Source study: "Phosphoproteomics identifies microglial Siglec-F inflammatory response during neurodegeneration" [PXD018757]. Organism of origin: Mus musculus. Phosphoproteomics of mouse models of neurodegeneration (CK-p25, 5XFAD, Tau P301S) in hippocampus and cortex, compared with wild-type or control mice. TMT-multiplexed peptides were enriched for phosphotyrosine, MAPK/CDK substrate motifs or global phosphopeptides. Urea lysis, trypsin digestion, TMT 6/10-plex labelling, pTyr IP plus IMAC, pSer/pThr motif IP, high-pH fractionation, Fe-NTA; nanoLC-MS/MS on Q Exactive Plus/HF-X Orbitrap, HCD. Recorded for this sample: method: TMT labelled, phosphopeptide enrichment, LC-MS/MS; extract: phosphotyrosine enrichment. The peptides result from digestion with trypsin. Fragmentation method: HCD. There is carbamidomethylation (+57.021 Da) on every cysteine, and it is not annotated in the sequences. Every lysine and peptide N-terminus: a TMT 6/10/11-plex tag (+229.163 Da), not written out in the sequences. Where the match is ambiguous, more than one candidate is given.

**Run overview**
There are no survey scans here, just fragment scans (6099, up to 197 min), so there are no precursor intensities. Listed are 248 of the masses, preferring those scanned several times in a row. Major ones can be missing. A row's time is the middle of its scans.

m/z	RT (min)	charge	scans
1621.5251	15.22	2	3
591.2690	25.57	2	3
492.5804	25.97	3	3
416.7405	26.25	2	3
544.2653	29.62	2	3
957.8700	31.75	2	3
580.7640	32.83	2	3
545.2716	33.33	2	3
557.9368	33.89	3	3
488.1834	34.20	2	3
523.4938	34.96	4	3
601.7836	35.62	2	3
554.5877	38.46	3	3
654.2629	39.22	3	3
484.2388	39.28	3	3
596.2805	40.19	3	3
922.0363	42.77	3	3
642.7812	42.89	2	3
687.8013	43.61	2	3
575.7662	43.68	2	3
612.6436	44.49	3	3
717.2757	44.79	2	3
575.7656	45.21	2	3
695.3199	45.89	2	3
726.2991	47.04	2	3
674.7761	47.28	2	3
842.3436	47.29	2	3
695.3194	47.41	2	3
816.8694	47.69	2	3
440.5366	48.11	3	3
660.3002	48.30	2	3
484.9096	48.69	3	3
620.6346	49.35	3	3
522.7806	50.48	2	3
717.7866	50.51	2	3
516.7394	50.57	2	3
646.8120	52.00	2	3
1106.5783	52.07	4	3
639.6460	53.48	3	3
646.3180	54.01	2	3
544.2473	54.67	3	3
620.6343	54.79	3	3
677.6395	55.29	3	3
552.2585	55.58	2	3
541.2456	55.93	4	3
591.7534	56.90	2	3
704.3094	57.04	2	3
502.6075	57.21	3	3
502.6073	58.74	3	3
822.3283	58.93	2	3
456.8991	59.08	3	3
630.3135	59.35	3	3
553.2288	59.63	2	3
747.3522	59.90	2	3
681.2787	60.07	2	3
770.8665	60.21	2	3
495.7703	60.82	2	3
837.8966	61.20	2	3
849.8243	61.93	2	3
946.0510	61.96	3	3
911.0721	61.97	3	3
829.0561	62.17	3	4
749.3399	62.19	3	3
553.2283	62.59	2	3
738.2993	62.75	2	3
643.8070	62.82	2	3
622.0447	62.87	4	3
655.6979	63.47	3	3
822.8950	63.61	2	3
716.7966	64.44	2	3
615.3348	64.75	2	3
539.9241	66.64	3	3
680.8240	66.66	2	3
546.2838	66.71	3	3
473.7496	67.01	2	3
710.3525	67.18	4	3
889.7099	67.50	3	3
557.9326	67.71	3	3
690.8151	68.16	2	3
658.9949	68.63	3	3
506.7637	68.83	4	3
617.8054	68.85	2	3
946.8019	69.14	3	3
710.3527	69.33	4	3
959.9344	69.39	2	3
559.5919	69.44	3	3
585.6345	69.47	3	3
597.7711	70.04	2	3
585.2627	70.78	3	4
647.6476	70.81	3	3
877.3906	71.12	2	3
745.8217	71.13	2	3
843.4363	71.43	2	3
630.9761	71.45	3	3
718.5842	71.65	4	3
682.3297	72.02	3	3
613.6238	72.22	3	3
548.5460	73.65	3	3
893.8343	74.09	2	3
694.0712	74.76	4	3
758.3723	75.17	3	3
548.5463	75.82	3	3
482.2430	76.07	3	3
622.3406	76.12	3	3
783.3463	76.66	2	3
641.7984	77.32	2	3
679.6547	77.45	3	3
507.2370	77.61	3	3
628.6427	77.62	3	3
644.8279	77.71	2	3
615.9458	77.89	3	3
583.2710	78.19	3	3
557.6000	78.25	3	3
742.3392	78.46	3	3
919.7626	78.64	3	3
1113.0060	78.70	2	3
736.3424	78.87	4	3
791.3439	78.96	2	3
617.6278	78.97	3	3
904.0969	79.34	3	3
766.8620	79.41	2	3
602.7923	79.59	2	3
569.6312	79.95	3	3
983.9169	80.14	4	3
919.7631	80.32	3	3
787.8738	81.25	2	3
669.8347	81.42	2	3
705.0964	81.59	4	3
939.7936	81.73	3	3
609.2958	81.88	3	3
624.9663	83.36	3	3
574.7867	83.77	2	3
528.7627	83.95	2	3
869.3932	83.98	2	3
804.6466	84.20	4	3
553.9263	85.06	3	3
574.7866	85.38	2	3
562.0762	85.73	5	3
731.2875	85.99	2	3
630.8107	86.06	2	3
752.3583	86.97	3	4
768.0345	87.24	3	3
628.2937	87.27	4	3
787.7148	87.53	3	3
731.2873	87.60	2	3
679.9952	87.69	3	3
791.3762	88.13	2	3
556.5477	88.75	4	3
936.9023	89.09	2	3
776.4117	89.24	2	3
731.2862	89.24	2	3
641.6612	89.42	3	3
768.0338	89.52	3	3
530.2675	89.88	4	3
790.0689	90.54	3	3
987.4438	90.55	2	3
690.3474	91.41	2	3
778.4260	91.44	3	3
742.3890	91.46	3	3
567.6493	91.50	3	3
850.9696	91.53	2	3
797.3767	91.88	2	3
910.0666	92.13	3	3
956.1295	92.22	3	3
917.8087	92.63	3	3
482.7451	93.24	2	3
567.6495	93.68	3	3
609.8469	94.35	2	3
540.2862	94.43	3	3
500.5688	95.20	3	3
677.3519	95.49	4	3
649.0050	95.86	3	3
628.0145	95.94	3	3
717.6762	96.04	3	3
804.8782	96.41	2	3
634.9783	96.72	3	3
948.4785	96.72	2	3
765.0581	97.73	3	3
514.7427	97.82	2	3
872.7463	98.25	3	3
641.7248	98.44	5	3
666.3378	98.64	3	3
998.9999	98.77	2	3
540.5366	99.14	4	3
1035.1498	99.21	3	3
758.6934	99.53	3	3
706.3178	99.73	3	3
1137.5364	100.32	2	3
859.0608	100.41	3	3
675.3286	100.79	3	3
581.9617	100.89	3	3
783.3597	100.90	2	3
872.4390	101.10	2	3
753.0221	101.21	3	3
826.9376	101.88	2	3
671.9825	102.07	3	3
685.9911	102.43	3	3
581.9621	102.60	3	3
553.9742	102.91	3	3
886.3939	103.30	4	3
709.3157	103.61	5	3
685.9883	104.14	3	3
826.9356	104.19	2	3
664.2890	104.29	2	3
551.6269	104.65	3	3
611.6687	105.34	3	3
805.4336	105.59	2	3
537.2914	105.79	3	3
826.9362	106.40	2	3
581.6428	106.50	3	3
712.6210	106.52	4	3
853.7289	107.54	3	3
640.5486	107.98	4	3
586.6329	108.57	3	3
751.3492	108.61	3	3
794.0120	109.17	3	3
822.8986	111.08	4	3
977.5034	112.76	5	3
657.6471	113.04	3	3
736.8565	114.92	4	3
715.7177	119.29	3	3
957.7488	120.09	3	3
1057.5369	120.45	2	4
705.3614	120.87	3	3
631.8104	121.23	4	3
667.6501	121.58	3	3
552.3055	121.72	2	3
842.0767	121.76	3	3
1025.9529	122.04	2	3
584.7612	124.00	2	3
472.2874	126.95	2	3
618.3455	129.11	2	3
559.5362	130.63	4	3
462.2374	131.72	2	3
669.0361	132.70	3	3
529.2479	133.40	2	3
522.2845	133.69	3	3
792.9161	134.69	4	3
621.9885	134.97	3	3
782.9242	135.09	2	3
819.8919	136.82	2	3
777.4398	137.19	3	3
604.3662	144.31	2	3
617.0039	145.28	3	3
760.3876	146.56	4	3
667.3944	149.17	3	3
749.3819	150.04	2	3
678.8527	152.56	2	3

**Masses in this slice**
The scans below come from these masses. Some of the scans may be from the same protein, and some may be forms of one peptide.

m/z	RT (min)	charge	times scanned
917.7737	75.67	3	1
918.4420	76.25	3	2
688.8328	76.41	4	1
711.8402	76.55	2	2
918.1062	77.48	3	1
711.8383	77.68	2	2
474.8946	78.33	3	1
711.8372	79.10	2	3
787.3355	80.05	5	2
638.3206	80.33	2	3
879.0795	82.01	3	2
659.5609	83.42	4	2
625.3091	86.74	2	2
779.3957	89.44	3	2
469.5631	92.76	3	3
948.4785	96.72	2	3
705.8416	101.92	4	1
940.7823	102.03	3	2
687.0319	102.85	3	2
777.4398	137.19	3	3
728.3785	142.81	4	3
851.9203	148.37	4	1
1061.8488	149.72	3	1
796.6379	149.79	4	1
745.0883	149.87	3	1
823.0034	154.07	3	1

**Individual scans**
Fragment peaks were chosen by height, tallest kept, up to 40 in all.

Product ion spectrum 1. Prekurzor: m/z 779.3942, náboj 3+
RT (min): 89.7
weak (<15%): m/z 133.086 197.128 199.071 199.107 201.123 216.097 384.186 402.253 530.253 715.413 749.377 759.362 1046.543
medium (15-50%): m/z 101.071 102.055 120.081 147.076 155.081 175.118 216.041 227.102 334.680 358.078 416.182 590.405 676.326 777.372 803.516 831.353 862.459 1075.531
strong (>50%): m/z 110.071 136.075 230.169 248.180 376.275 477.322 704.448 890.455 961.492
Interpreted peaks: {"imm(Y)": 136.075, "imm(Y(ph))": 216.041, "int. NT": 216.097, "tag ion": 230.169, "int. NY(+79.97)": 358.078, "y1": 376.275, "b2": 402.253, "y2": 477.322, "y3": 590.405, "b4": 676.326, "y4": 704.448, "a5": 749.377, "b5-H2O": 759.362, "b5": 777.372, "y5": 803.516, "a6": 862.459, "b6": 890.455, "b7": 961.492, "y6": 1046.543, "b8": 1075.531}
Top candidate: TANCTLANTNY(+79.97)VNITK
P(correct): 98%
Other contenders: none

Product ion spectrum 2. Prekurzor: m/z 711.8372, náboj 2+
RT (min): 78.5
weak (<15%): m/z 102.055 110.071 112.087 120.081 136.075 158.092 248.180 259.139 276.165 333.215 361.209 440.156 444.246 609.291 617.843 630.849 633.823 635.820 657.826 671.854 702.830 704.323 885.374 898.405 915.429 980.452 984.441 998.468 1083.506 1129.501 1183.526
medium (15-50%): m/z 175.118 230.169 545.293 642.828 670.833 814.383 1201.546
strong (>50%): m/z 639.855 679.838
Interpreted peaks: {"imm(R-NH3)": 112.087, "imm(Y)": 136.075, "y1-NH3": 158.092, "y1": 175.118, "tag ion": 230.169, "y2-NH3": 259.139, "y2": 276.165, "a1": 333.215, "b1": 361.209, "int. PY(+79.97)V": 440.156, "b2-CH4SO": 444.246, "b3-CH4SO": 545.293, "b3": 609.291, "parent-CH4SO++": 679.838, "parent-H2O++": 702.830, "y6": 814.383, "b5-CH4SO": 885.374, "y7-NH3": 898.405, "y7": 915.429, "b6-CH4SO": 984.441, "y8-CH4SO": 998.468, "b7-CH4SO": 1083.506, "b7-H2O": 1129.501}
Top candidate: MM(+15.99)TPY(+79.97)VVTR
P(correct): 98%
Other contenders: none

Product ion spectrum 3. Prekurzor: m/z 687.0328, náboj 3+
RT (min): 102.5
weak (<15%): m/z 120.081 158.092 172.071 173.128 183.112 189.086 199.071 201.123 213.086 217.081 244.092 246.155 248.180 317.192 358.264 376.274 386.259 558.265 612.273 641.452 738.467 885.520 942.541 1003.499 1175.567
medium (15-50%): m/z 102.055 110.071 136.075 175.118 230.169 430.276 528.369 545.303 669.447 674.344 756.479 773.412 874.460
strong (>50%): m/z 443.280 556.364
Interpreted peaks: {"imm(E)": 102.055, "y1-NH3": 158.092, "int. GN": 172.071, "int. IS-CO": 173.128, "y1": 175.118, "int. IS-H2O": 183.112, "int. SE-CO": 189.086, "int. SE-H2O": 199.071, "int. IS": 201.123, "int. SE": 217.081, "tag ion": 230.169, "int. NE": 244.092, "y2": 246.155, "y3": 317.192, "a2": 358.264, "b2": 386.259, "y4": 430.276, "b3": 443.280, "a4": 528.369, "y5": 545.303, "b4": 556.364, "a5": 641.452, "b5": 669.447, "y6": 674.344, "b6-H2O": 738.467, "b6": 756.479, "y7": 773.412, "y8": 874.460, "b7": 885.520, "b8": 942.541, "y9": 1003.499}
Top candidate: GVGIISEGNETVEDIAAR
P(correct): 99%
Other contenders: none

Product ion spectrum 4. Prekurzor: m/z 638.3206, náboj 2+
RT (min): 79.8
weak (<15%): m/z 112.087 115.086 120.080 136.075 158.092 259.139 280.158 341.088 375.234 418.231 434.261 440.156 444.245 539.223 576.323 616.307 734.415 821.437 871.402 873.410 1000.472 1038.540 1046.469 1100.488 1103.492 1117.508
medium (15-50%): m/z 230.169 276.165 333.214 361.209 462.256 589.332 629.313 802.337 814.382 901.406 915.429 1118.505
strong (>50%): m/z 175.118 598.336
Relative to scan 2, this peptide measures about 147.03 Da lighter. Recurring here: that scan's b1, y1, y2, y6 and y7. Moved by the same mass: scan 2's b3 to 462.256 (b2 here).
Interpreted peaks: {"imm(R-NH3)": 112.087, "imm(Y)": 136.075, "y1-NH3": 158.092, "y1": 175.118, "tag ion": 230.169, "y2-NH3": 259.139, "y2": 276.165, "a1": 333.214, "int. PY(+79.97)": 341.088, "b1": 361.209, "y3": 375.234, "a2": 434.261, "int. PY(+79.97)V": 440.156, "b2-H2O": 444.245, "b2": 462.256, "int. PY(+79.97)VV": 539.223, "parent-H3PO4++": 589.332, "parent-H2O++": 629.313, "b4": 802.337, "y6": 814.382, "a5": 873.410, "b5": 901.406, "y7": 915.429, "b6": 1000.472}
Top candidate: MTPY(+79.97)VVTR
P(correct): 99%
Other contenders: none

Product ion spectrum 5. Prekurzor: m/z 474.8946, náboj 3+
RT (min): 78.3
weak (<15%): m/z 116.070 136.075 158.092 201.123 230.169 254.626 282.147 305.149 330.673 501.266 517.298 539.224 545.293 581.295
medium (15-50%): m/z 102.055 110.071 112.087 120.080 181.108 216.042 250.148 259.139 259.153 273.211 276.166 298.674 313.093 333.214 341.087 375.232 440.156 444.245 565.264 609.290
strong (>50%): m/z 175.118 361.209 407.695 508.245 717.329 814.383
Same neutral mass as scan 2, at another charge and at about the same time. The peaks in common include scan 2's b1, b3, y1, y2 and y6.
Interpreted peaks: {"imm(R-NH3)": 112.087, "imm(Y)": 136.075, "y1-NH3": 158.092, "y1": 175.118, "int. VT": 201.123, "imm(Y(ph))": 216.042, "tag ion": 230.169, "y2-NH3": 259.139, "y2": 276.166, "int. PY(+79.97)-CO": 313.093, "a1": 333.214, "int. PY(+79.97)": 341.087, "b1": 361.209, "y3": 375.232, "y6++": 407.695, "int. PY(+79.97)V": 440.156, "b2-CH4SO": 444.245, "b2": 508.245, "int. PY(+79.97)VV": 539.224, "b3-CH4SO": 545.293, "a3": 581.295, "b3": 609.290, "y5": 717.329, "y6": 814.383}
Top candidate: MM(+15.99)TPY(+79.97)VVTR
P(correct): 99%
Other contenders: none

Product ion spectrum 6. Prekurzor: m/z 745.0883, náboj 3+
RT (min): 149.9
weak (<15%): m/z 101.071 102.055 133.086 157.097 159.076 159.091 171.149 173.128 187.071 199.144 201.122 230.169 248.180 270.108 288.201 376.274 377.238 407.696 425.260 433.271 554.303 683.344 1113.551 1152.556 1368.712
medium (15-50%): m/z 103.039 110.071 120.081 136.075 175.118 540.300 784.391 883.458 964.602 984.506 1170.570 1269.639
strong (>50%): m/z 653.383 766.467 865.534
Interpreted peaks: {"imm(E)": 102.055, "imm(H)": 110.071, "imm(F)": 120.081, "imm(Y)": 136.075, "int. VG": 157.097, "int. GE-CO": 159.076, "int. VV-CO": 171.149, "int. TV-CO": 173.128, "y1": 175.118, "int. GE": 187.071, "int. VV": 199.144, "int. TV": 201.122, "tag ion": 230.169, "y2": 288.201, "b1": 377.238, "y3": 425.260, "b2": 540.300, "y4": 554.303, "b3": 653.383, "y5": 683.344, "b4": 766.467, "y6": 784.391, "b5": 865.534, "y7": 883.458, "b6": 964.602, "y8": 984.506, "y9": 1113.551, "y10-H2O": 1152.556, "y10": 1170.570, "y11": 1269.639, "y12": 1368.712}
Top candidate: FYLLVVVGETVTEEHLR
P(correct): 90%
Other contenders: none

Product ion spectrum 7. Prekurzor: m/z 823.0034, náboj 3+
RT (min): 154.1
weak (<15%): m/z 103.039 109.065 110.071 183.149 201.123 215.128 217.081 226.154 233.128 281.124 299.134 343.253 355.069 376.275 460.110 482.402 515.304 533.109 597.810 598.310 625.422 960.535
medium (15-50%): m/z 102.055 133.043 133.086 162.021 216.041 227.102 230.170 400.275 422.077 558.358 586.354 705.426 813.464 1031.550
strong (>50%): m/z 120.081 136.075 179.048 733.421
Interpreted peaks: {"imm(E)": 102.055, "imm(F)": 120.081, "imm(C(cam))": 133.043, "imm(Y)": 136.075, "y1": 179.048, "imm(Y(ph))": 216.041, "int. SE": 217.081, "tag ion": 230.170, "int. PSN-H2O": 281.124, "int. PSN": 299.134, "b1": 343.253, "b2": 400.275, "y2": 422.077, "int. SEY(+79.97)": 460.110, "y3-H2O": 533.109, "a3": 558.358, "b3": 586.354, "a4": 705.426, "b4": 733.421, "b7": 1031.550}
Top candidate: IGWFPSNYVEEDYSEY(+79.97)C
P(correct): 90%
Other contenders: none

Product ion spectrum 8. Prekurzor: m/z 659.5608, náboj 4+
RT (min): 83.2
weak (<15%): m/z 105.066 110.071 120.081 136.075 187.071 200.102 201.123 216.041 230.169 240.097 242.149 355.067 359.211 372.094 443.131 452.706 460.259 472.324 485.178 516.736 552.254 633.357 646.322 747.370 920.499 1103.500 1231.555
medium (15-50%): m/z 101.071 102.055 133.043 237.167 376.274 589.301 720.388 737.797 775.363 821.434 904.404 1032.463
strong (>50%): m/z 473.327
Interpreted peaks: {"imm(Q)": 101.071, "imm(E)": 102.055, "imm(C(cam))": 133.043, "imm(Y)": 136.075, "int. EG": 187.071, "int. QA": 200.102, "int. VT": 201.123, "imm(Y(ph))": 216.041, "tag ion": 230.169, "y2++": 237.167, "int. LQ": 242.149, "b1": 359.211, "int. QY(+79.97)": 372.094, "y1": 376.274, "int. AQY(+79.97)": 443.131, "b2": 460.259, "y2": 473.327, "int. QY(+79.97)L": 485.178, "b3": 589.301, "y3": 633.357, "b4": 646.322, "y4": 720.388, "a5": 747.370, "b5": 775.363, "y5": 821.434, "b6": 904.404, "y6": 920.499, "b7": 1032.463, "b8": 1103.500, "b9": 1231.555}
Top candidate: ETEGEEQAQY(+79.97)LQVTSCPK
P(correct): 99%
Other contenders: none

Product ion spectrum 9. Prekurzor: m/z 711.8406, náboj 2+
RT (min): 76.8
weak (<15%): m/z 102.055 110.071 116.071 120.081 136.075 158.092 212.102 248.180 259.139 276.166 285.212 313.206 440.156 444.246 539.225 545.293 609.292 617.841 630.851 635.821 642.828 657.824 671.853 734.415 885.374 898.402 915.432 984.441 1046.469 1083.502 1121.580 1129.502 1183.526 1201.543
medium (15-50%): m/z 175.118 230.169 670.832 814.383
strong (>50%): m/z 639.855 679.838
The same neutral mass as scan 5, at another charge, but 2 min earlier. A modification may sit on another residue here, which would move the fragments between the two sites. Shared peaks include that scan's b3, y1, y2 and y6.
Interpreted peaks: {"imm(Y)": 136.075, "y1-NH3": 158.092, "y1": 175.118, "tag ion": 230.169, "y2-NH3": 259.139, "y2": 276.166, "int. PY(+79.97)V": 440.156, "b2-CH4SO": 444.246, "int. PY(+79.97)VV": 539.225, "b3-CH4SO": 545.293, "b3": 609.292, "parent-CH4SO++": 679.838, "y6": 814.383, "b5-CH4SO": 885.374, "y7-NH3": 898.402, "y7": 915.432, "b6-CH4SO": 984.441, "y8": 1046.469, "b7-H2O": 1129.502}
Top candidate: M(+15.99)MTPY(+79.97)VVTR
P(correct): 95%
Other contenders: none

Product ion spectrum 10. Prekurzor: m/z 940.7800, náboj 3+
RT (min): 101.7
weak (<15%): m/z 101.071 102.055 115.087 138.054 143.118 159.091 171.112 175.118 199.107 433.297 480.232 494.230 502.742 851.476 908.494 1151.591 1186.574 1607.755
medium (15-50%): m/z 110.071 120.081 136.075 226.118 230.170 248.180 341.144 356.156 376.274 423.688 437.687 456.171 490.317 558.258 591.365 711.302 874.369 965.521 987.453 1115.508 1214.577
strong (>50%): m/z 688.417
Interpreted peaks: {"imm(Q)": 101.071, "imm(H)": 110.071, "imm(Y)": 136.075, "imm(W)": 159.091, "int. PT-CO": 171.112, "int. PT": 199.107, "int. PQ": 226.118, "tag ion": 230.170, "int. PQD": 341.144, "b3++": 356.156, "y1": 376.274, "y2": 433.297, "b4++": 437.687, "int. PQDD": 456.171, "y3": 490.317, "b5++": 494.230, "b6++": 558.258, "y4": 591.365, "y5": 688.417, "b3": 711.302, "y6": 851.476, "b4": 874.369, "y7": 908.494, "y8": 965.521, "b5": 987.453, "b6": 1115.508, "y9": 1151.591, "a7": 1186.574, "b7": 1214.577}
Top candidate: TY(+79.97)HYLQVPQDDWGGYPTGGK
P(correct): 99%
Other contenders: none

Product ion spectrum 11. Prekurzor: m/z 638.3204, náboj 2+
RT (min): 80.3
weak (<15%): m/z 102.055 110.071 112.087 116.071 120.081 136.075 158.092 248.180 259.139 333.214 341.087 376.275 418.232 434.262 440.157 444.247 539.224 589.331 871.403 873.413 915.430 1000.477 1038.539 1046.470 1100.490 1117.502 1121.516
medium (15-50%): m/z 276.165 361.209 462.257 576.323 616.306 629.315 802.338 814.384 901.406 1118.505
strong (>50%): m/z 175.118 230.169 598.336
Same precursor as scan 4. Recurring here: scan 4's b2, b4, b5, b6, y1, y2, y6 and y7.
Interpreted peaks: {"imm(R-NH3)": 112.087, "imm(Y)": 136.075, "y1-NH3": 158.092, "y1": 175.118, "tag ion": 230.169, "y2-NH3": 259.139, "y2": 276.165, "a1": 333.214, "int. PY(+79.97)": 341.087, "b1": 361.209, "a2": 434.262, "int. PY(+79.97)V": 440.157, "b2-H2O": 444.247, "b2": 462.257, "int. PY(+79.97)VV": 539.224, "parent-H3PO4++": 589.331, "parent-H2O++": 629.315, "b4": 802.338, "y6": 814.384, "a5": 873.413, "b5": 901.406, "y7": 915.430, "b6": 1000.477}
Top candidate: MTPY(+79.97)VVTR
P(correct): 99%
Other contenders: none

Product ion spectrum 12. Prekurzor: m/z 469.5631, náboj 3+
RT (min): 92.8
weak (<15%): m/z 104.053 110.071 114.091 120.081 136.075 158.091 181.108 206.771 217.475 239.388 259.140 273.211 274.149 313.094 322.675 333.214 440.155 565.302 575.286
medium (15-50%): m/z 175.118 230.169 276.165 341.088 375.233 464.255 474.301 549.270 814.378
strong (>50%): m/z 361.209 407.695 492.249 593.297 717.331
Compared with scan 2, the neutral mass is about 15.99 Da lighter. Shared peaks include scan 2's b1, y1, y2 and y6. Shifted by that mass: that scan's b3 to 593.297.
Interpreted peaks: {"imm(M)": 104.053, "imm(Y)": 136.075, "y1-NH3": 158.091, "y1": 175.118, "tag ion": 230.169, "y2-NH3": 259.140, "y2": 276.165, "int. PY(+79.97)-CO": 313.094, "a1": 333.214, "int. PY(+79.97)": 341.088, "b1": 361.209, "y3": 375.233, "y6++": 407.695, "int. PY(+79.97)V": 440.155, "a2": 464.255, "y4": 474.301, "b2": 492.249, "a3": 565.302, "b3-H2O": 575.286, "b3": 593.297, "y5": 717.331, "y6": 814.378}
Top candidate: MMTPY(+79.97)VVTR
P(correct): 99%
Other contenders: none

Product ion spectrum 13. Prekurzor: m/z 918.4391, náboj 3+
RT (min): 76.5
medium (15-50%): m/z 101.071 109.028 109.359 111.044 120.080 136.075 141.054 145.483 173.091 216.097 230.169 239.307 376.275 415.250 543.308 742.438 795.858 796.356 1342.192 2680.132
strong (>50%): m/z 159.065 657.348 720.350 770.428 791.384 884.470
Interpreted peaks: {"imm(Q)": 101.071, "imm(F)": 120.080, "imm(Y)": 136.075, "int. AT": 173.091, "int. SQ": 216.097, "tag ion": 230.169, "y1": 376.275, "b2": 415.250, "b3": 543.308, "b4": 657.348, "y3": 720.350, "a5": 742.438, "b5": 770.428, "y4": 791.384, "b6": 884.470}
Top candidate: NAQNINPSSSQNSQNFATY(+79.97)K selected as M+2
P(correct): 90%
Other contenders: none

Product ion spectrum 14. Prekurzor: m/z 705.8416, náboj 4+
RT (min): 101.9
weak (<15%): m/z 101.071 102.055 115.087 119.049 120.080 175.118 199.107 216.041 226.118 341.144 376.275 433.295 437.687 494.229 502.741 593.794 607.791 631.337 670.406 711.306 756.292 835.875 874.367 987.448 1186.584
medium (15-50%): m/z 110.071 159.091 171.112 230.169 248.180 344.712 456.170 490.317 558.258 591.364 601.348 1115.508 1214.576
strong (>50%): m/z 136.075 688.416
Same neutral mass as scan 10, at another charge and at about the same time. Shared peaks include scan 10's b6, b6++, b7, y1, y2, y3, y4 and y5.
Interpreted peaks: {"imm(Q)": 101.071, "imm(H)": 110.071, "imm(Y)": 136.075, "imm(W)": 159.091, "int. PT-CO": 171.112, "int. PT": 199.107, "imm(Y(ph))": 216.041, "int. PQ": 226.118, "tag ion": 230.169, "int. PQD": 341.144, "y5++": 344.712, "y1": 376.275, "y2": 433.295, "b4++": 437.687, "int. PQDD": 456.170, "y3": 490.317, "b5++": 494.229, "b6++": 558.258, "y4": 591.364, "b7++": 607.791, "y5-H2O": 670.406, "y5": 688.416, "b3": 711.306, "b4": 874.367, "b5": 987.448, "b6": 1115.508, "a7": 1186.584, "b7": 1214.576}
Top candidate: TY(+79.97)HYLQVPQDDWGGYPTGGK
P(correct): 85%
Other contenders: TYHY(+79.97)LQVPQDDWGGYPTGGK (prob. 15%)
Localization is not certain.

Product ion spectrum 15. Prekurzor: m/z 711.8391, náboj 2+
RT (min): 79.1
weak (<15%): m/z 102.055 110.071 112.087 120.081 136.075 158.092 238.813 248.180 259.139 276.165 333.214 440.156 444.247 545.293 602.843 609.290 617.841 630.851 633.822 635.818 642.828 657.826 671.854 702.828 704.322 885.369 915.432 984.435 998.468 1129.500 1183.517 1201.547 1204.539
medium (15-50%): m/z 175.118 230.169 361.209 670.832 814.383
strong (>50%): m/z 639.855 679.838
The same neutral mass as scan 5, in a different charge state. Shared peaks include scan 5's b1, b3, y1, y2 and y6.
Interpreted peaks: {"imm(R-NH3)": 112.087, "imm(Y)": 136.075, "y1-NH3": 158.092, "y1": 175.118, "tag ion": 230.169, "y2-NH3": 259.139, "y2": 276.165, "a1": 333.214, "b1": 361.209, "int. PY(+79.97)V": 440.156, "b2-CH4SO": 444.247, "b3-CH4SO": 545.293, "b3": 609.290, "parent-CH4SO++": 679.838, "parent-H2O++": 702.828, "y6": 814.383, "b5-CH4SO": 885.369, "y7": 915.432, "y8-CH4SO": 998.468, "b7-H2O": 1129.500}
Top candidate: MM(+15.99)TPY(+79.97)VVTR
P(correct): 95%
Other contenders: none

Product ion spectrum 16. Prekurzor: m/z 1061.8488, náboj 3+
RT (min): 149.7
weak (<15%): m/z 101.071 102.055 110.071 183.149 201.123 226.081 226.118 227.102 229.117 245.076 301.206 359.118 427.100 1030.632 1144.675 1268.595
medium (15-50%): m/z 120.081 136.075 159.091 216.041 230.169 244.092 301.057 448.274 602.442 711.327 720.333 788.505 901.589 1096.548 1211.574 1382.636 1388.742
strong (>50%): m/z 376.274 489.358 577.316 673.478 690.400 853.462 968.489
Interpreted peaks: {"imm(Q)": 101.071, "imm(E)": 102.055, "imm(F)": 120.081, "imm(Y)": 136.075, "int. ID-CO": 201.123, "imm(Y(ph))": 216.041, "int. ID": 229.117, "tag ion": 230.169, "int. DQ": 244.092, "int. DE": 245.076, "int. GY(+79.97)": 301.057, "b1": 301.206, "int. DQD": 359.118, "y1": 376.274, "b2": 448.274, "y2": 489.358, "b3": 577.316, "y3": 602.442, "y4": 673.478, "b4": 690.400, "y5": 788.505, "b5": 853.462, "y6": 901.589, "b6": 968.489, "y7": 1030.632, "b7": 1096.548, "y8": 1144.675, "b8": 1211.574, "b9": 1268.595, "b10": 1382.636, "y10": 1388.742}
Top candidate: AFELYDQDGNGY(+79.97)IDENELDALLK
P(correct): 90%
Other contenders: none

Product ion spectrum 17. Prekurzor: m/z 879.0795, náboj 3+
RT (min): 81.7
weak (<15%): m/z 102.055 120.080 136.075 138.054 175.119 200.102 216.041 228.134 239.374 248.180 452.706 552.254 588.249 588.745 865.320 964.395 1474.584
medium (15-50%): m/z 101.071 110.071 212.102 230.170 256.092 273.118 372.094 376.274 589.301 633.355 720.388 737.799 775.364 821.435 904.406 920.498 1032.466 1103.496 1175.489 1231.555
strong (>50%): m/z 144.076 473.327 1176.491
Same neutral mass as scan 8, in a different charge state. Shared peaks include that scan's b8, b9, y1, y2, y3, y4, y5 and y6.
Interpreted peaks: {"imm(Q)": 101.071, "imm(E)": 102.055, "imm(Y)": 136.075, "int. QA": 200.102, "imm(Y(ph))": 216.041, "int. QV": 228.134, "tag ion": 230.170, "int. QY(+79.97)": 372.094, "y1": 376.274, "y2": 473.327, "b3": 589.301, "y3": 633.355, "y4": 720.388, "b5": 775.364, "y5": 821.435, "b6": 904.406, "y6": 920.498, "b7": 1032.466, "b8": 1103.496, "b9": 1231.555, "b10": 1474.584}
Top candidate: ETEGEEQAQY(+79.97)LQVTSCPK
P(correct): 99%
Other contenders: none

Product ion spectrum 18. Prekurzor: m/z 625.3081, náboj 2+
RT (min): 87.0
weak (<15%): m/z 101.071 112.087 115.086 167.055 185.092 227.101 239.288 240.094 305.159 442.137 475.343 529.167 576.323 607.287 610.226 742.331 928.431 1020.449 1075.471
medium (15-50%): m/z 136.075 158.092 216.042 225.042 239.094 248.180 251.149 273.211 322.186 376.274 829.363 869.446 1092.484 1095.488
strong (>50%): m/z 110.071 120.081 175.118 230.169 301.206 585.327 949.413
Interpreted peaks: {"imm(R-NH3)": 112.087, "imm(F)": 120.081, "imm(Y)": 136.075, "y1-NH3": 158.092, "y1": 175.118, "imm(Y(ph))": 216.042, "tag ion": 230.169, "a1": 273.211, "b1": 301.206, "y2-NH3": 305.159, "y2": 322.186, "int. PTY(+79.97)": 442.137, "int. PTY(+79.97)S": 529.167, "parent-H3PO4++": 576.323, "b4": 742.331, "b5": 829.363, "b6": 928.431, "y7": 949.413}
Top candidate: APTY(+79.97)SVFR
P(correct): 98%
Other contenders: none

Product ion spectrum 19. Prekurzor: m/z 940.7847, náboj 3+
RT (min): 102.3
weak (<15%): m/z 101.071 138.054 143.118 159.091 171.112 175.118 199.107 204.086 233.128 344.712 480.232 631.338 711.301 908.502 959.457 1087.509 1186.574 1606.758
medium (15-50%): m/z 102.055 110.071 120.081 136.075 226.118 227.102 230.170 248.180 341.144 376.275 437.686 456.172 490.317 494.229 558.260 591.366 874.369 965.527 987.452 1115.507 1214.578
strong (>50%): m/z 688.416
The same neutral mass as scan 14, at another charge and at about the same time. The peaks in common include that scan's b6, b6++, b7, y1, y3, y4, y5 and y5++.
Interpreted peaks: {"imm(Q)": 101.071, "imm(H)": 110.071, "imm(Y)": 136.075, "imm(W)": 159.091, "int. PT-CO": 171.112, "int. PT": 199.107, "int. PQ": 226.118, "tag ion": 230.170, "int. PQD": 341.144, "y5++": 344.712, "y1": 376.275, "b4++": 437.686, "int. PQDD": 456.172, "y3": 490.317, "b5++": 494.229, "b6++": 558.260, "y4": 591.366, "y5": 688.416, "b3": 711.301, "b4": 874.369, "y7": 908.502, "a5": 959.457, "y8": 965.527, "b5": 987.452, "a6": 1087.509, "b6": 1115.507, "b7": 1214.578, "y13": 1606.758}
Top candidate: TY(+79.97)HYLQVPQDDWGGYPTGGK
P(correct): 90%
Other contenders: TYHY(+79.97)LQVPQDDWGGYPTGGK (prob. 10%)
Localization is not certain.

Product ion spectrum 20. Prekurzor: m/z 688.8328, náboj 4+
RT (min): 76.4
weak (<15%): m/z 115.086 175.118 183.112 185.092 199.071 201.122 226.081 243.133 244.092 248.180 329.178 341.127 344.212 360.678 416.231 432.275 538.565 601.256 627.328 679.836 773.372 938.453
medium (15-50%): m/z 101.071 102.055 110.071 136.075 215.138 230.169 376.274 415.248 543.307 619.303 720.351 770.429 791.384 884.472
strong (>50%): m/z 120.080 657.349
Interpreted peaks: {"imm(Q)": 101.071, "imm(F)": 120.080, "imm(Y)": 136.075, "int. PS": 185.092, "tag ion": 230.169, "b1": 344.212, "y3++": 360.678, "y1": 376.274, "b2": 415.248, "b3": 543.307, "int. PSSSQN": 601.256, "y2": 619.303, "b4": 657.349, "y3": 720.351, "b5": 770.429, "y4-H2O": 773.372, "y4": 791.384, "b6": 884.472, "y5": 938.453}
Top candidate: NAQNINPSSSQNSQNFATY(+79.97)K selected as M+1
P(correct): 95%
Other contenders: none

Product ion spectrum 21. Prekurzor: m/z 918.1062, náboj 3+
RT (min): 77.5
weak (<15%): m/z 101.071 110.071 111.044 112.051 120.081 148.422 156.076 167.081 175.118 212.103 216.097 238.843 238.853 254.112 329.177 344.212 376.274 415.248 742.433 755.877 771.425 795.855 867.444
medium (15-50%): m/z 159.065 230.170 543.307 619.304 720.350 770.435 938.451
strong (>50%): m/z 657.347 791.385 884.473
Interpreted peaks: {"imm(Q)": 101.071, "imm(F)": 120.081, "int. NP": 212.103, "int. SQ": 216.097, "tag ion": 230.170, "b1": 344.212, "y1": 376.274, "b2": 415.248, "b3": 543.307, "y2": 619.304, "b4": 657.347, "y3": 720.350, "a5": 742.433, "b5": 770.435, "y4": 791.385, "b6-NH3": 867.444, "b6": 884.473, "y5": 938.451}
Top candidate: NAQNINPSSSQNSQNFATY(+79.97)K selected as M+1
P(correct): 80%
Other contenders: NAQNINPSSSQNSQN(+0.98)FATY(+79.97)K (prob. 5%); NAQNINPSSSQN(+0.98)SQNFATY(+79.97)K (prob. 5%)
The extra dalton could be deamidation or an isotope peak.

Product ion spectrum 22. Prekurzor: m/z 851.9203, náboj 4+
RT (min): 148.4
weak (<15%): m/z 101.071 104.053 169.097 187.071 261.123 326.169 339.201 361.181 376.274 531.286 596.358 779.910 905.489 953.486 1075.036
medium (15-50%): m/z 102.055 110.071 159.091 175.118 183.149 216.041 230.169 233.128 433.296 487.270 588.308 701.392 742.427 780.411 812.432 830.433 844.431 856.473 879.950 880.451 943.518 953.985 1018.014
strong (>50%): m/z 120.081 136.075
Interpreted peaks: {"imm(Q)": 101.071, "imm(E)": 102.055, "imm(M)": 104.053, "imm(F)": 120.081, "imm(Y)": 136.075, "y1": 175.118, "int. GE": 187.071, "imm(Y(ph))": 216.041, "tag ion": 230.169, "int. PLD": 326.169, "int. QPL": 339.201, "y3": 361.181, "b2": 487.270, "y5": 531.286, "y6": 588.308, "y7": 701.392, "b9++": 779.910, "b9++ iso1": 780.411, "b5": 812.432, "y8": 830.433, "b10++": 844.431, "b11++": 879.950, "b11++ iso1": 880.451, "y9": 943.518, "b12++": 953.486, "b12++ iso1": 953.985}
Top candidate: EQPLDEEMKEAFQNAY(+79.97)LELGGLGER
P(correct): 90%
Other contenders: none

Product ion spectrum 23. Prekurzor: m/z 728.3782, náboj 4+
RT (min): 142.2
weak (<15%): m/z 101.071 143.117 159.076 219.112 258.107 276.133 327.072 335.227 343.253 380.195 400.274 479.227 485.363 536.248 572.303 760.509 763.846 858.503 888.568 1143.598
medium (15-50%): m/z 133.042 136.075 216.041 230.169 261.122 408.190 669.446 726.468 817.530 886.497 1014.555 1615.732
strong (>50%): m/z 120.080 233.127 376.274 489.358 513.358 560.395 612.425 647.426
Interpreted peaks: {"imm(Q)": 101.071, "imm(F)": 120.080, "imm(C(cam))": 133.042, "imm(Y)": 136.075, "int. TG": 159.076, "imm(Y(ph))": 216.041, "int. FA": 219.112, "tag ion": 230.169, "int. PY-CO": 233.127, "int. QE": 258.107, "int. PY": 261.122, "int. FAG": 276.133, "b1": 343.253, "y1": 376.274, "b2": 400.274, "int. PYF": 408.190, "int. APYF": 479.227, "a3": 485.363, "y2": 489.358, "b3": 513.358, "int. PYFAG": 536.248, "y3": 560.395, "b4": 612.425, "y4": 647.426, "b5": 669.446, "b6": 726.468, "y5": 760.509, "y6": 817.530, "a7": 858.503, "b7": 886.497, "y7": 888.568, "b8": 1014.555, "b9": 1143.598, "b13": 1615.732}
Top candidate: IGIVGGCQEY(+79.97)TGAPYFAGISALK
P(correct): 70%
Other contenders: IGIVGGCQEYTGAPY(+79.97)FAGISALK (prob. 15%); IGIVGGCQEYT(+79.97)GAPYFAGISALK (prob. 10%)
Localization is not certain.

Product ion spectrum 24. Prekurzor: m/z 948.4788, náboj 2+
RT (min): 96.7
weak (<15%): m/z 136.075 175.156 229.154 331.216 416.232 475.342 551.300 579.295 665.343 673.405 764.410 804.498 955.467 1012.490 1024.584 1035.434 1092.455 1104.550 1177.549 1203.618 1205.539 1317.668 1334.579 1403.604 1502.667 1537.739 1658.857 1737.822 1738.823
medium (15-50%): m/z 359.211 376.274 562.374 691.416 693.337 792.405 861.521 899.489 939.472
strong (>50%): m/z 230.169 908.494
Interpreted peaks: {"imm(Y)": 136.075, "tag ion": 230.169, "a1": 331.216, "b1": 359.211, "y1": 376.274, "b2": 416.232, "y2": 475.342, "a3": 551.300, "y3": 562.374, "b3": 579.295, "a4": 665.343, "y4-H2O": 673.405, "y4": 691.416, "b4": 693.337, "a5": 764.410, "b5": 792.405, "y5": 804.498, "y6": 861.521, "parent-H3PO4++": 899.489, "parent-H2O++": 939.472, "b6": 1035.434, "b7": 1092.455, "y7": 1104.550, "a8": 1177.549, "y8": 1203.618, "b8": 1205.539, "y9": 1317.668, "b9": 1334.579, "b10-H2O": 1403.604, "b11-H2O": 1502.667, "y11": 1537.739}
Top candidate: EGYNVY(+79.97)GIESVK
P(correct): 99%
Other contenders: none

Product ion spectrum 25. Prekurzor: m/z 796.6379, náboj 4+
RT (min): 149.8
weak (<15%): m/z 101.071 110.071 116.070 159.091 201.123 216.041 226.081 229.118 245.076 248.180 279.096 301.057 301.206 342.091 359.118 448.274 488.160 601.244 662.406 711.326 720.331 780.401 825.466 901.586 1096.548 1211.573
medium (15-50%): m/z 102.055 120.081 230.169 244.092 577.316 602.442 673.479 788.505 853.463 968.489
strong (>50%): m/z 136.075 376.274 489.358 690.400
Same neutral mass as scan 16, at another charge and at about the same time. Recurring here: scan 16's b7, b8, y1, y2, y3, y4, y5 and y6.
Interpreted peaks: {"imm(Q)": 101.071, "imm(E)": 102.055, "imm(F)": 120.081, "imm(Y)": 136.075, "int. ID-CO": 201.123, "imm(Y(ph))": 216.041, "int. ID": 229.118, "tag ion": 230.169, "int. DQ": 244.092, "int. DE": 245.076, "int. YD": 279.096, "int. GY(+79.97)": 301.057, "b1": 301.206, "int. DQD": 359.118, "y1": 376.274, "b2": 448.274, "int. DENE": 488.160, "y2": 489.358, "b3": 577.316, "y3": 602.442, "a4": 662.406, "y4": 673.479, "b4": 690.400, "y5": 788.505, "a5": 825.466, "b5": 853.463, "y6": 901.586, "b6": 968.489, "b7": 1096.548, "b8": 1211.573}
Top candidate: AFELYDQDGNGY(+79.97)IDENELDALLK
P(correct): 90%
Other contenders: none

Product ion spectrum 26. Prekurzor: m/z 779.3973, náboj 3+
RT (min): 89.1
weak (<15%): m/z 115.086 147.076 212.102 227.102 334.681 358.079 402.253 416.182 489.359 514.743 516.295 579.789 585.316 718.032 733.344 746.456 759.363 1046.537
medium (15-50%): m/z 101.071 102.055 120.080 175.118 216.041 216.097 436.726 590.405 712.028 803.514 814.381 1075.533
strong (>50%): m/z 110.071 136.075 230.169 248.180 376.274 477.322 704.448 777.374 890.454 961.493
Same precursor as scan 1. Shared peaks include that scan's b7, b8, y1, y2, y3, y4, y5 and y6.
Interpreted peaks: {"imm(Y)": 136.075, "imm(Y(ph))": 216.041, "int. NT": 216.097, "tag ion": 230.169, "int. NY(+79.97)": 358.079, "y1": 376.274, "b2": 402.253, "y2": 477.322, "b3": 516.295, "y3": 590.405, "y4": 704.448, "b5-H2O": 759.363, "b5": 777.374, "y5": 803.514, "b6": 890.454, "b7": 961.493, "y6": 1046.537, "b8": 1075.533}
Top candidate: TANCTLANTNY(+79.97)VNITK
P(correct): 95%
Other contenders: TANCTLANT(+79.97)NYVNITK (prob. 5%)
Localization is not certain.

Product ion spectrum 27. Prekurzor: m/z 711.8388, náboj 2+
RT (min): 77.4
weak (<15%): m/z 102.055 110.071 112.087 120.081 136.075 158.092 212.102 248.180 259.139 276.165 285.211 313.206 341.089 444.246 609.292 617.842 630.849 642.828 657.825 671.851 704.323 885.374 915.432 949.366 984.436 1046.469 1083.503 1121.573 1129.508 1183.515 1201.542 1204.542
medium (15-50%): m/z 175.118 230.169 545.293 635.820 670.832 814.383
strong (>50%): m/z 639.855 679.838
Same precursor as scan 15, but 2 min earlier. A modification may sit on another residue here, which would move the fragments between the two sites. Recurring here: scan 15's b3, y1, y2, y6 and y7.
Interpreted peaks: {"imm(R-NH3)": 112.087, "imm(Y)": 136.075, "y1-NH3": 158.092, "y1": 175.118, "tag ion": 230.169, "y2-NH3": 259.139, "y2": 276.165, "b2-CH4SO": 444.246, "b3-CH4SO": 545.293, "b3": 609.292, "parent-CH4SO++": 679.838, "y6": 814.383, "b5-CH4SO": 885.374, "y7": 915.432, "b5": 949.366, "b6-CH4SO": 984.436, "y8": 1046.469, "b7-CH4SO": 1083.503, "b7-H2O": 1129.508}
Top candidate: M(+15.99)MTPY(+79.97)VVTR
P(correct): 95%
Other contenders: none

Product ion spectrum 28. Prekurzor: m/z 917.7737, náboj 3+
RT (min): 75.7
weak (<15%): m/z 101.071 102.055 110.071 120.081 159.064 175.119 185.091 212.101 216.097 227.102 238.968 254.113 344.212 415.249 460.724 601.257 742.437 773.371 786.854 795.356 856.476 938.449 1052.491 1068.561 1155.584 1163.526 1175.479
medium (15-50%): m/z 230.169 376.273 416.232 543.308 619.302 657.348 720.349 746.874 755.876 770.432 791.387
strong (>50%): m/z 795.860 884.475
Interpreted peaks: {"imm(Q)": 101.071, "imm(F)": 120.081, "int. PS": 185.091, "int. NP": 212.101, "int. SQ": 216.097, "tag ion": 230.169, "b1": 344.212, "y1": 376.273, "b2": 415.249, "y5-H2O++": 460.724, "b3": 543.308, "int. PSSSQN": 601.257, "y2": 619.302, "b4": 657.348, "y3": 720.349, "a5": 742.437, "b5": 770.432, "y4-H2O": 773.371, "y4": 791.387, "a6": 856.476, "b6": 884.475, "y5": 938.449, "y6": 1052.491, "b8": 1068.561, "b9": 1155.584, "y7-NH3": 1163.526}
Top candidate: NAQNINPSSSQNSQNFATY(+79.97)K
P(correct): 99%
Other contenders: none

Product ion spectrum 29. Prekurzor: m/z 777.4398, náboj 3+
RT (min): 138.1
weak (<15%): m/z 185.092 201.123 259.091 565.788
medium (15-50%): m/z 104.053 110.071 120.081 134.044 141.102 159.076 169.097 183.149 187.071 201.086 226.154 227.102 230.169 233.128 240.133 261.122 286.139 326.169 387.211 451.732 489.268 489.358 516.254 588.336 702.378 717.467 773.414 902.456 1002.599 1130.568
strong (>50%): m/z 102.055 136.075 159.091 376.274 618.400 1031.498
Interpreted peaks: {"imm(E)": 102.055, "imm(M)": 104.053, "tag ion": 230.169, "int. GDL": 286.139, "y1": 376.274, "b2": 489.268, "y2": 489.358, "b3": 588.336, "y3": 618.400, "b4": 702.378, "y4": 717.467, "b5": 773.414, "b6": 902.456, "y7": 1002.599, "b7": 1031.498, "b8": 1130.568}
Top candidate: MQVNAEEVVVGDLVEIK
P(correct): 99%
Other contenders: none

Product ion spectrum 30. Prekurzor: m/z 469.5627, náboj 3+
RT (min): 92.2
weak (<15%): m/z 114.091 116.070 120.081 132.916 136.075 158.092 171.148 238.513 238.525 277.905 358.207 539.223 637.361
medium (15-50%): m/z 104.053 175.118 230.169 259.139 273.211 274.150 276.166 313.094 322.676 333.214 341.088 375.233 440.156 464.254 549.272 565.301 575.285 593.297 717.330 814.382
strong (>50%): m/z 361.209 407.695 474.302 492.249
Same precursor as scan 12. Shared peaks include that scan's b3, y1, y2, y3, y4, y5, y6 and y6++.
Interpreted peaks: {"imm(M)": 104.053, "imm(Y)": 136.075, "y1-NH3": 158.092, "y1": 175.118, "tag ion": 230.169, "y2-NH3": 259.139, "y2": 276.166, "int. PY(+79.97)-CO": 313.094, "a1": 333.214, "int. PY(+79.97)": 341.088, "y3-NH3": 358.207, "b1": 361.209, "y3": 375.233, "y6++": 407.695, "int. PY(+79.97)V": 440.156, "a2": 464.254, "y4": 474.302, "b2": 492.249, "int. PY(+79.97)VV": 539.223, "a3": 565.301, "b3-H2O": 575.285, "b3": 593.297, "y5": 717.330, "y6": 814.382}
Top candidate: MMTPY(+79.97)VVTR
P(correct): 99%
Other contenders: none

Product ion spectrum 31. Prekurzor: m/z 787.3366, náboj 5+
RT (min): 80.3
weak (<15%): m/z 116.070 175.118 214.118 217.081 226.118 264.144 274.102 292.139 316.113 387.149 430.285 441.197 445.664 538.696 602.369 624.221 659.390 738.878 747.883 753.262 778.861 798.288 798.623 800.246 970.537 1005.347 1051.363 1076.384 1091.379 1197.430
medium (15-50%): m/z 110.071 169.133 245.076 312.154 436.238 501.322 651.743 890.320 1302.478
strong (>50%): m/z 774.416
Interpreted peaks: {"imm(H)": 110.071, "y1": 175.118, "int. AAA": 214.118, "int. DT": 217.081, "int. PQ": 226.118, "int. DE": 245.076, "int. TGD": 274.102, "int. PGH": 292.139, "int. DPV": 312.154, "int. DEA": 316.113, "int. DEAA": 387.149, "b2": 430.285, "int. PVDE": 441.197, "y6++": 445.664, "b3": 501.322, "y8++": 538.696, "b4": 602.369, "y4": 624.221, "y10++": 651.743, "b5": 659.390, "y5": 753.262, "b6": 774.416, "y19+++": 798.288, "y19+++ iso1": 798.623, "int. PQDTY(+79.97)D": 800.246, "y6": 890.320, "b8": 970.537, "y7": 1005.347, "y16++": 1051.363, "y8": 1076.384, "y10": 1302.478}
Top candidate: TVATGDPVDEAAALPGHPQDTY(+79.97)DPEADHECCER
P(correct): 80%
Other contenders: TVATGDPVDEAAALPGHPQDT(+79.97)YDPEADHECCER (prob. 10%)
Localization is not certain.

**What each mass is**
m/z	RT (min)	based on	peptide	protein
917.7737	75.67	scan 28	NAQNINPSSSQNSQNFATY(+79.97)K	Gria2
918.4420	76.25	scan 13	NAQNINPSSSQNSQNFATY(+79.97)K selected as M+2	Gria2
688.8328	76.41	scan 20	NAQNINPSSSQNSQNFATY(+79.97)K selected as M+1	Gria2
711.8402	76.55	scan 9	M(+15.99)MTPY(+79.97)VVTR	Mapk9 (or a close relative)
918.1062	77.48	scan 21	NAQNINPSSSQNSQNFATY(+79.97)K selected as M+1 (uncertain)	Gria2
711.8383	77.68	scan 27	M(+15.99)MTPY(+79.97)VVTR	Mapk9 (or a close relative)
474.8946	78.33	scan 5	MM(+15.99)TPY(+79.97)VVTR	Mapk9 (or a close relative)
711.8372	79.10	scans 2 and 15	MM(+15.99)TPY(+79.97)VVTR	Mapk9 (or a close relative)
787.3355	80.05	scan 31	TVATGDPVDEAAALPGHPQDTY(+79.97)DPEADHECCER (site uncertain)	Kcna2
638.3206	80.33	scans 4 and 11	MTPY(+79.97)VVTR	Mapk9 (or a close relative)
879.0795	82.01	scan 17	ETEGEEQAQY(+79.97)LQVTSCPK	Kcna2
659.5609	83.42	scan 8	ETEGEEQAQY(+79.97)LQVTSCPK	Kcna2
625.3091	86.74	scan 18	APTY(+79.97)SVFR	Dlgap3
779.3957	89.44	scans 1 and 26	TANCTLANTNY(+79.97)VNITK	Kcna2
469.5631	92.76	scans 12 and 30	MMTPY(+79.97)VVTR	Mapk9 (or a close relative)
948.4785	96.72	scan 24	EGYNVY(+79.97)GIESVK	Gria2
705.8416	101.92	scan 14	TY(+79.97)HYLQVPQDDWGGYPTGGK (site uncertain)	Dlgap3
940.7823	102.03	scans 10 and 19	TY(+79.97)HYLQVPQDDWGGYPTGGK	Dlgap3
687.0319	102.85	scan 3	GVGIISEGNETVEDIAAR	Atp1a3 (or a close relative)
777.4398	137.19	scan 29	MQVNAEEVVVGDLVEIK	Atp1a3
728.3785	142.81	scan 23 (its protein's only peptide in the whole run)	IGIVGGCQEY(+79.97)TGAPYFAGISALK (site uncertain)	Naxd (rests on one peptide)
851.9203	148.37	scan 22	EQPLDEEMKEAFQNAY(+79.97)LELGGLGER	Atp1a3
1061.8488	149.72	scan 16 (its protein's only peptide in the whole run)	AFELYDQDGNGY(+79.97)IDENELDALLK	Calb1 (rests on one peptide)
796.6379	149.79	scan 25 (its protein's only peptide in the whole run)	AFELYDQDGNGY(+79.97)IDENELDALLK	Calb1 (rests on one peptide)
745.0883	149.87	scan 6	FYLLVVVGETVTEEHLR	Map1b
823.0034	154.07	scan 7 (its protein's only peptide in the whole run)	IGWFPSNYVEEDYSEY(+79.97)C	Vav1 (rests on one peptide)

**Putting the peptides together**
- Scans 1, 8, 17, 26 and 31: 3 peptides of Potassium voltage-gated channel subfamily A member 2 (Kcna2, P63141). These scans cover residues 2-34, 420-437 and 479-494 of its 499 residues.
- Scans 2, 4, 5, 9, 11, 12, 15, 27 and 30: 2 peptides of Mitogen-activated protein kinase 9 (Mapk9, Q9WTU6). These scans cover residues 181-189 of its 423 residues. Each could also come from a close relative.
- Scans 3, 22 and 29: 3 peptides of Sodium/potassium-transporting ATPase subunit alpha-3 (Atp1a3, Q6PIC6). These scans cover residues 168-184, 517-541 and 620-637 of its 1013 residues. 1 of the peptides could also come from a close relative.
- Scans 10, 14, 18 and 19: 2 peptides of Disks large-associated protein 3 (Dlgap3, Q6PFD5). These scans cover residues 362-381 and 720-727 of its 977 residues.
- Scans 13, 20, 21, 24 and 28: 2 peptides of Glutamate receptor 2 (Gria2, P23819). These scans cover residues 851-882 of its 883 residues.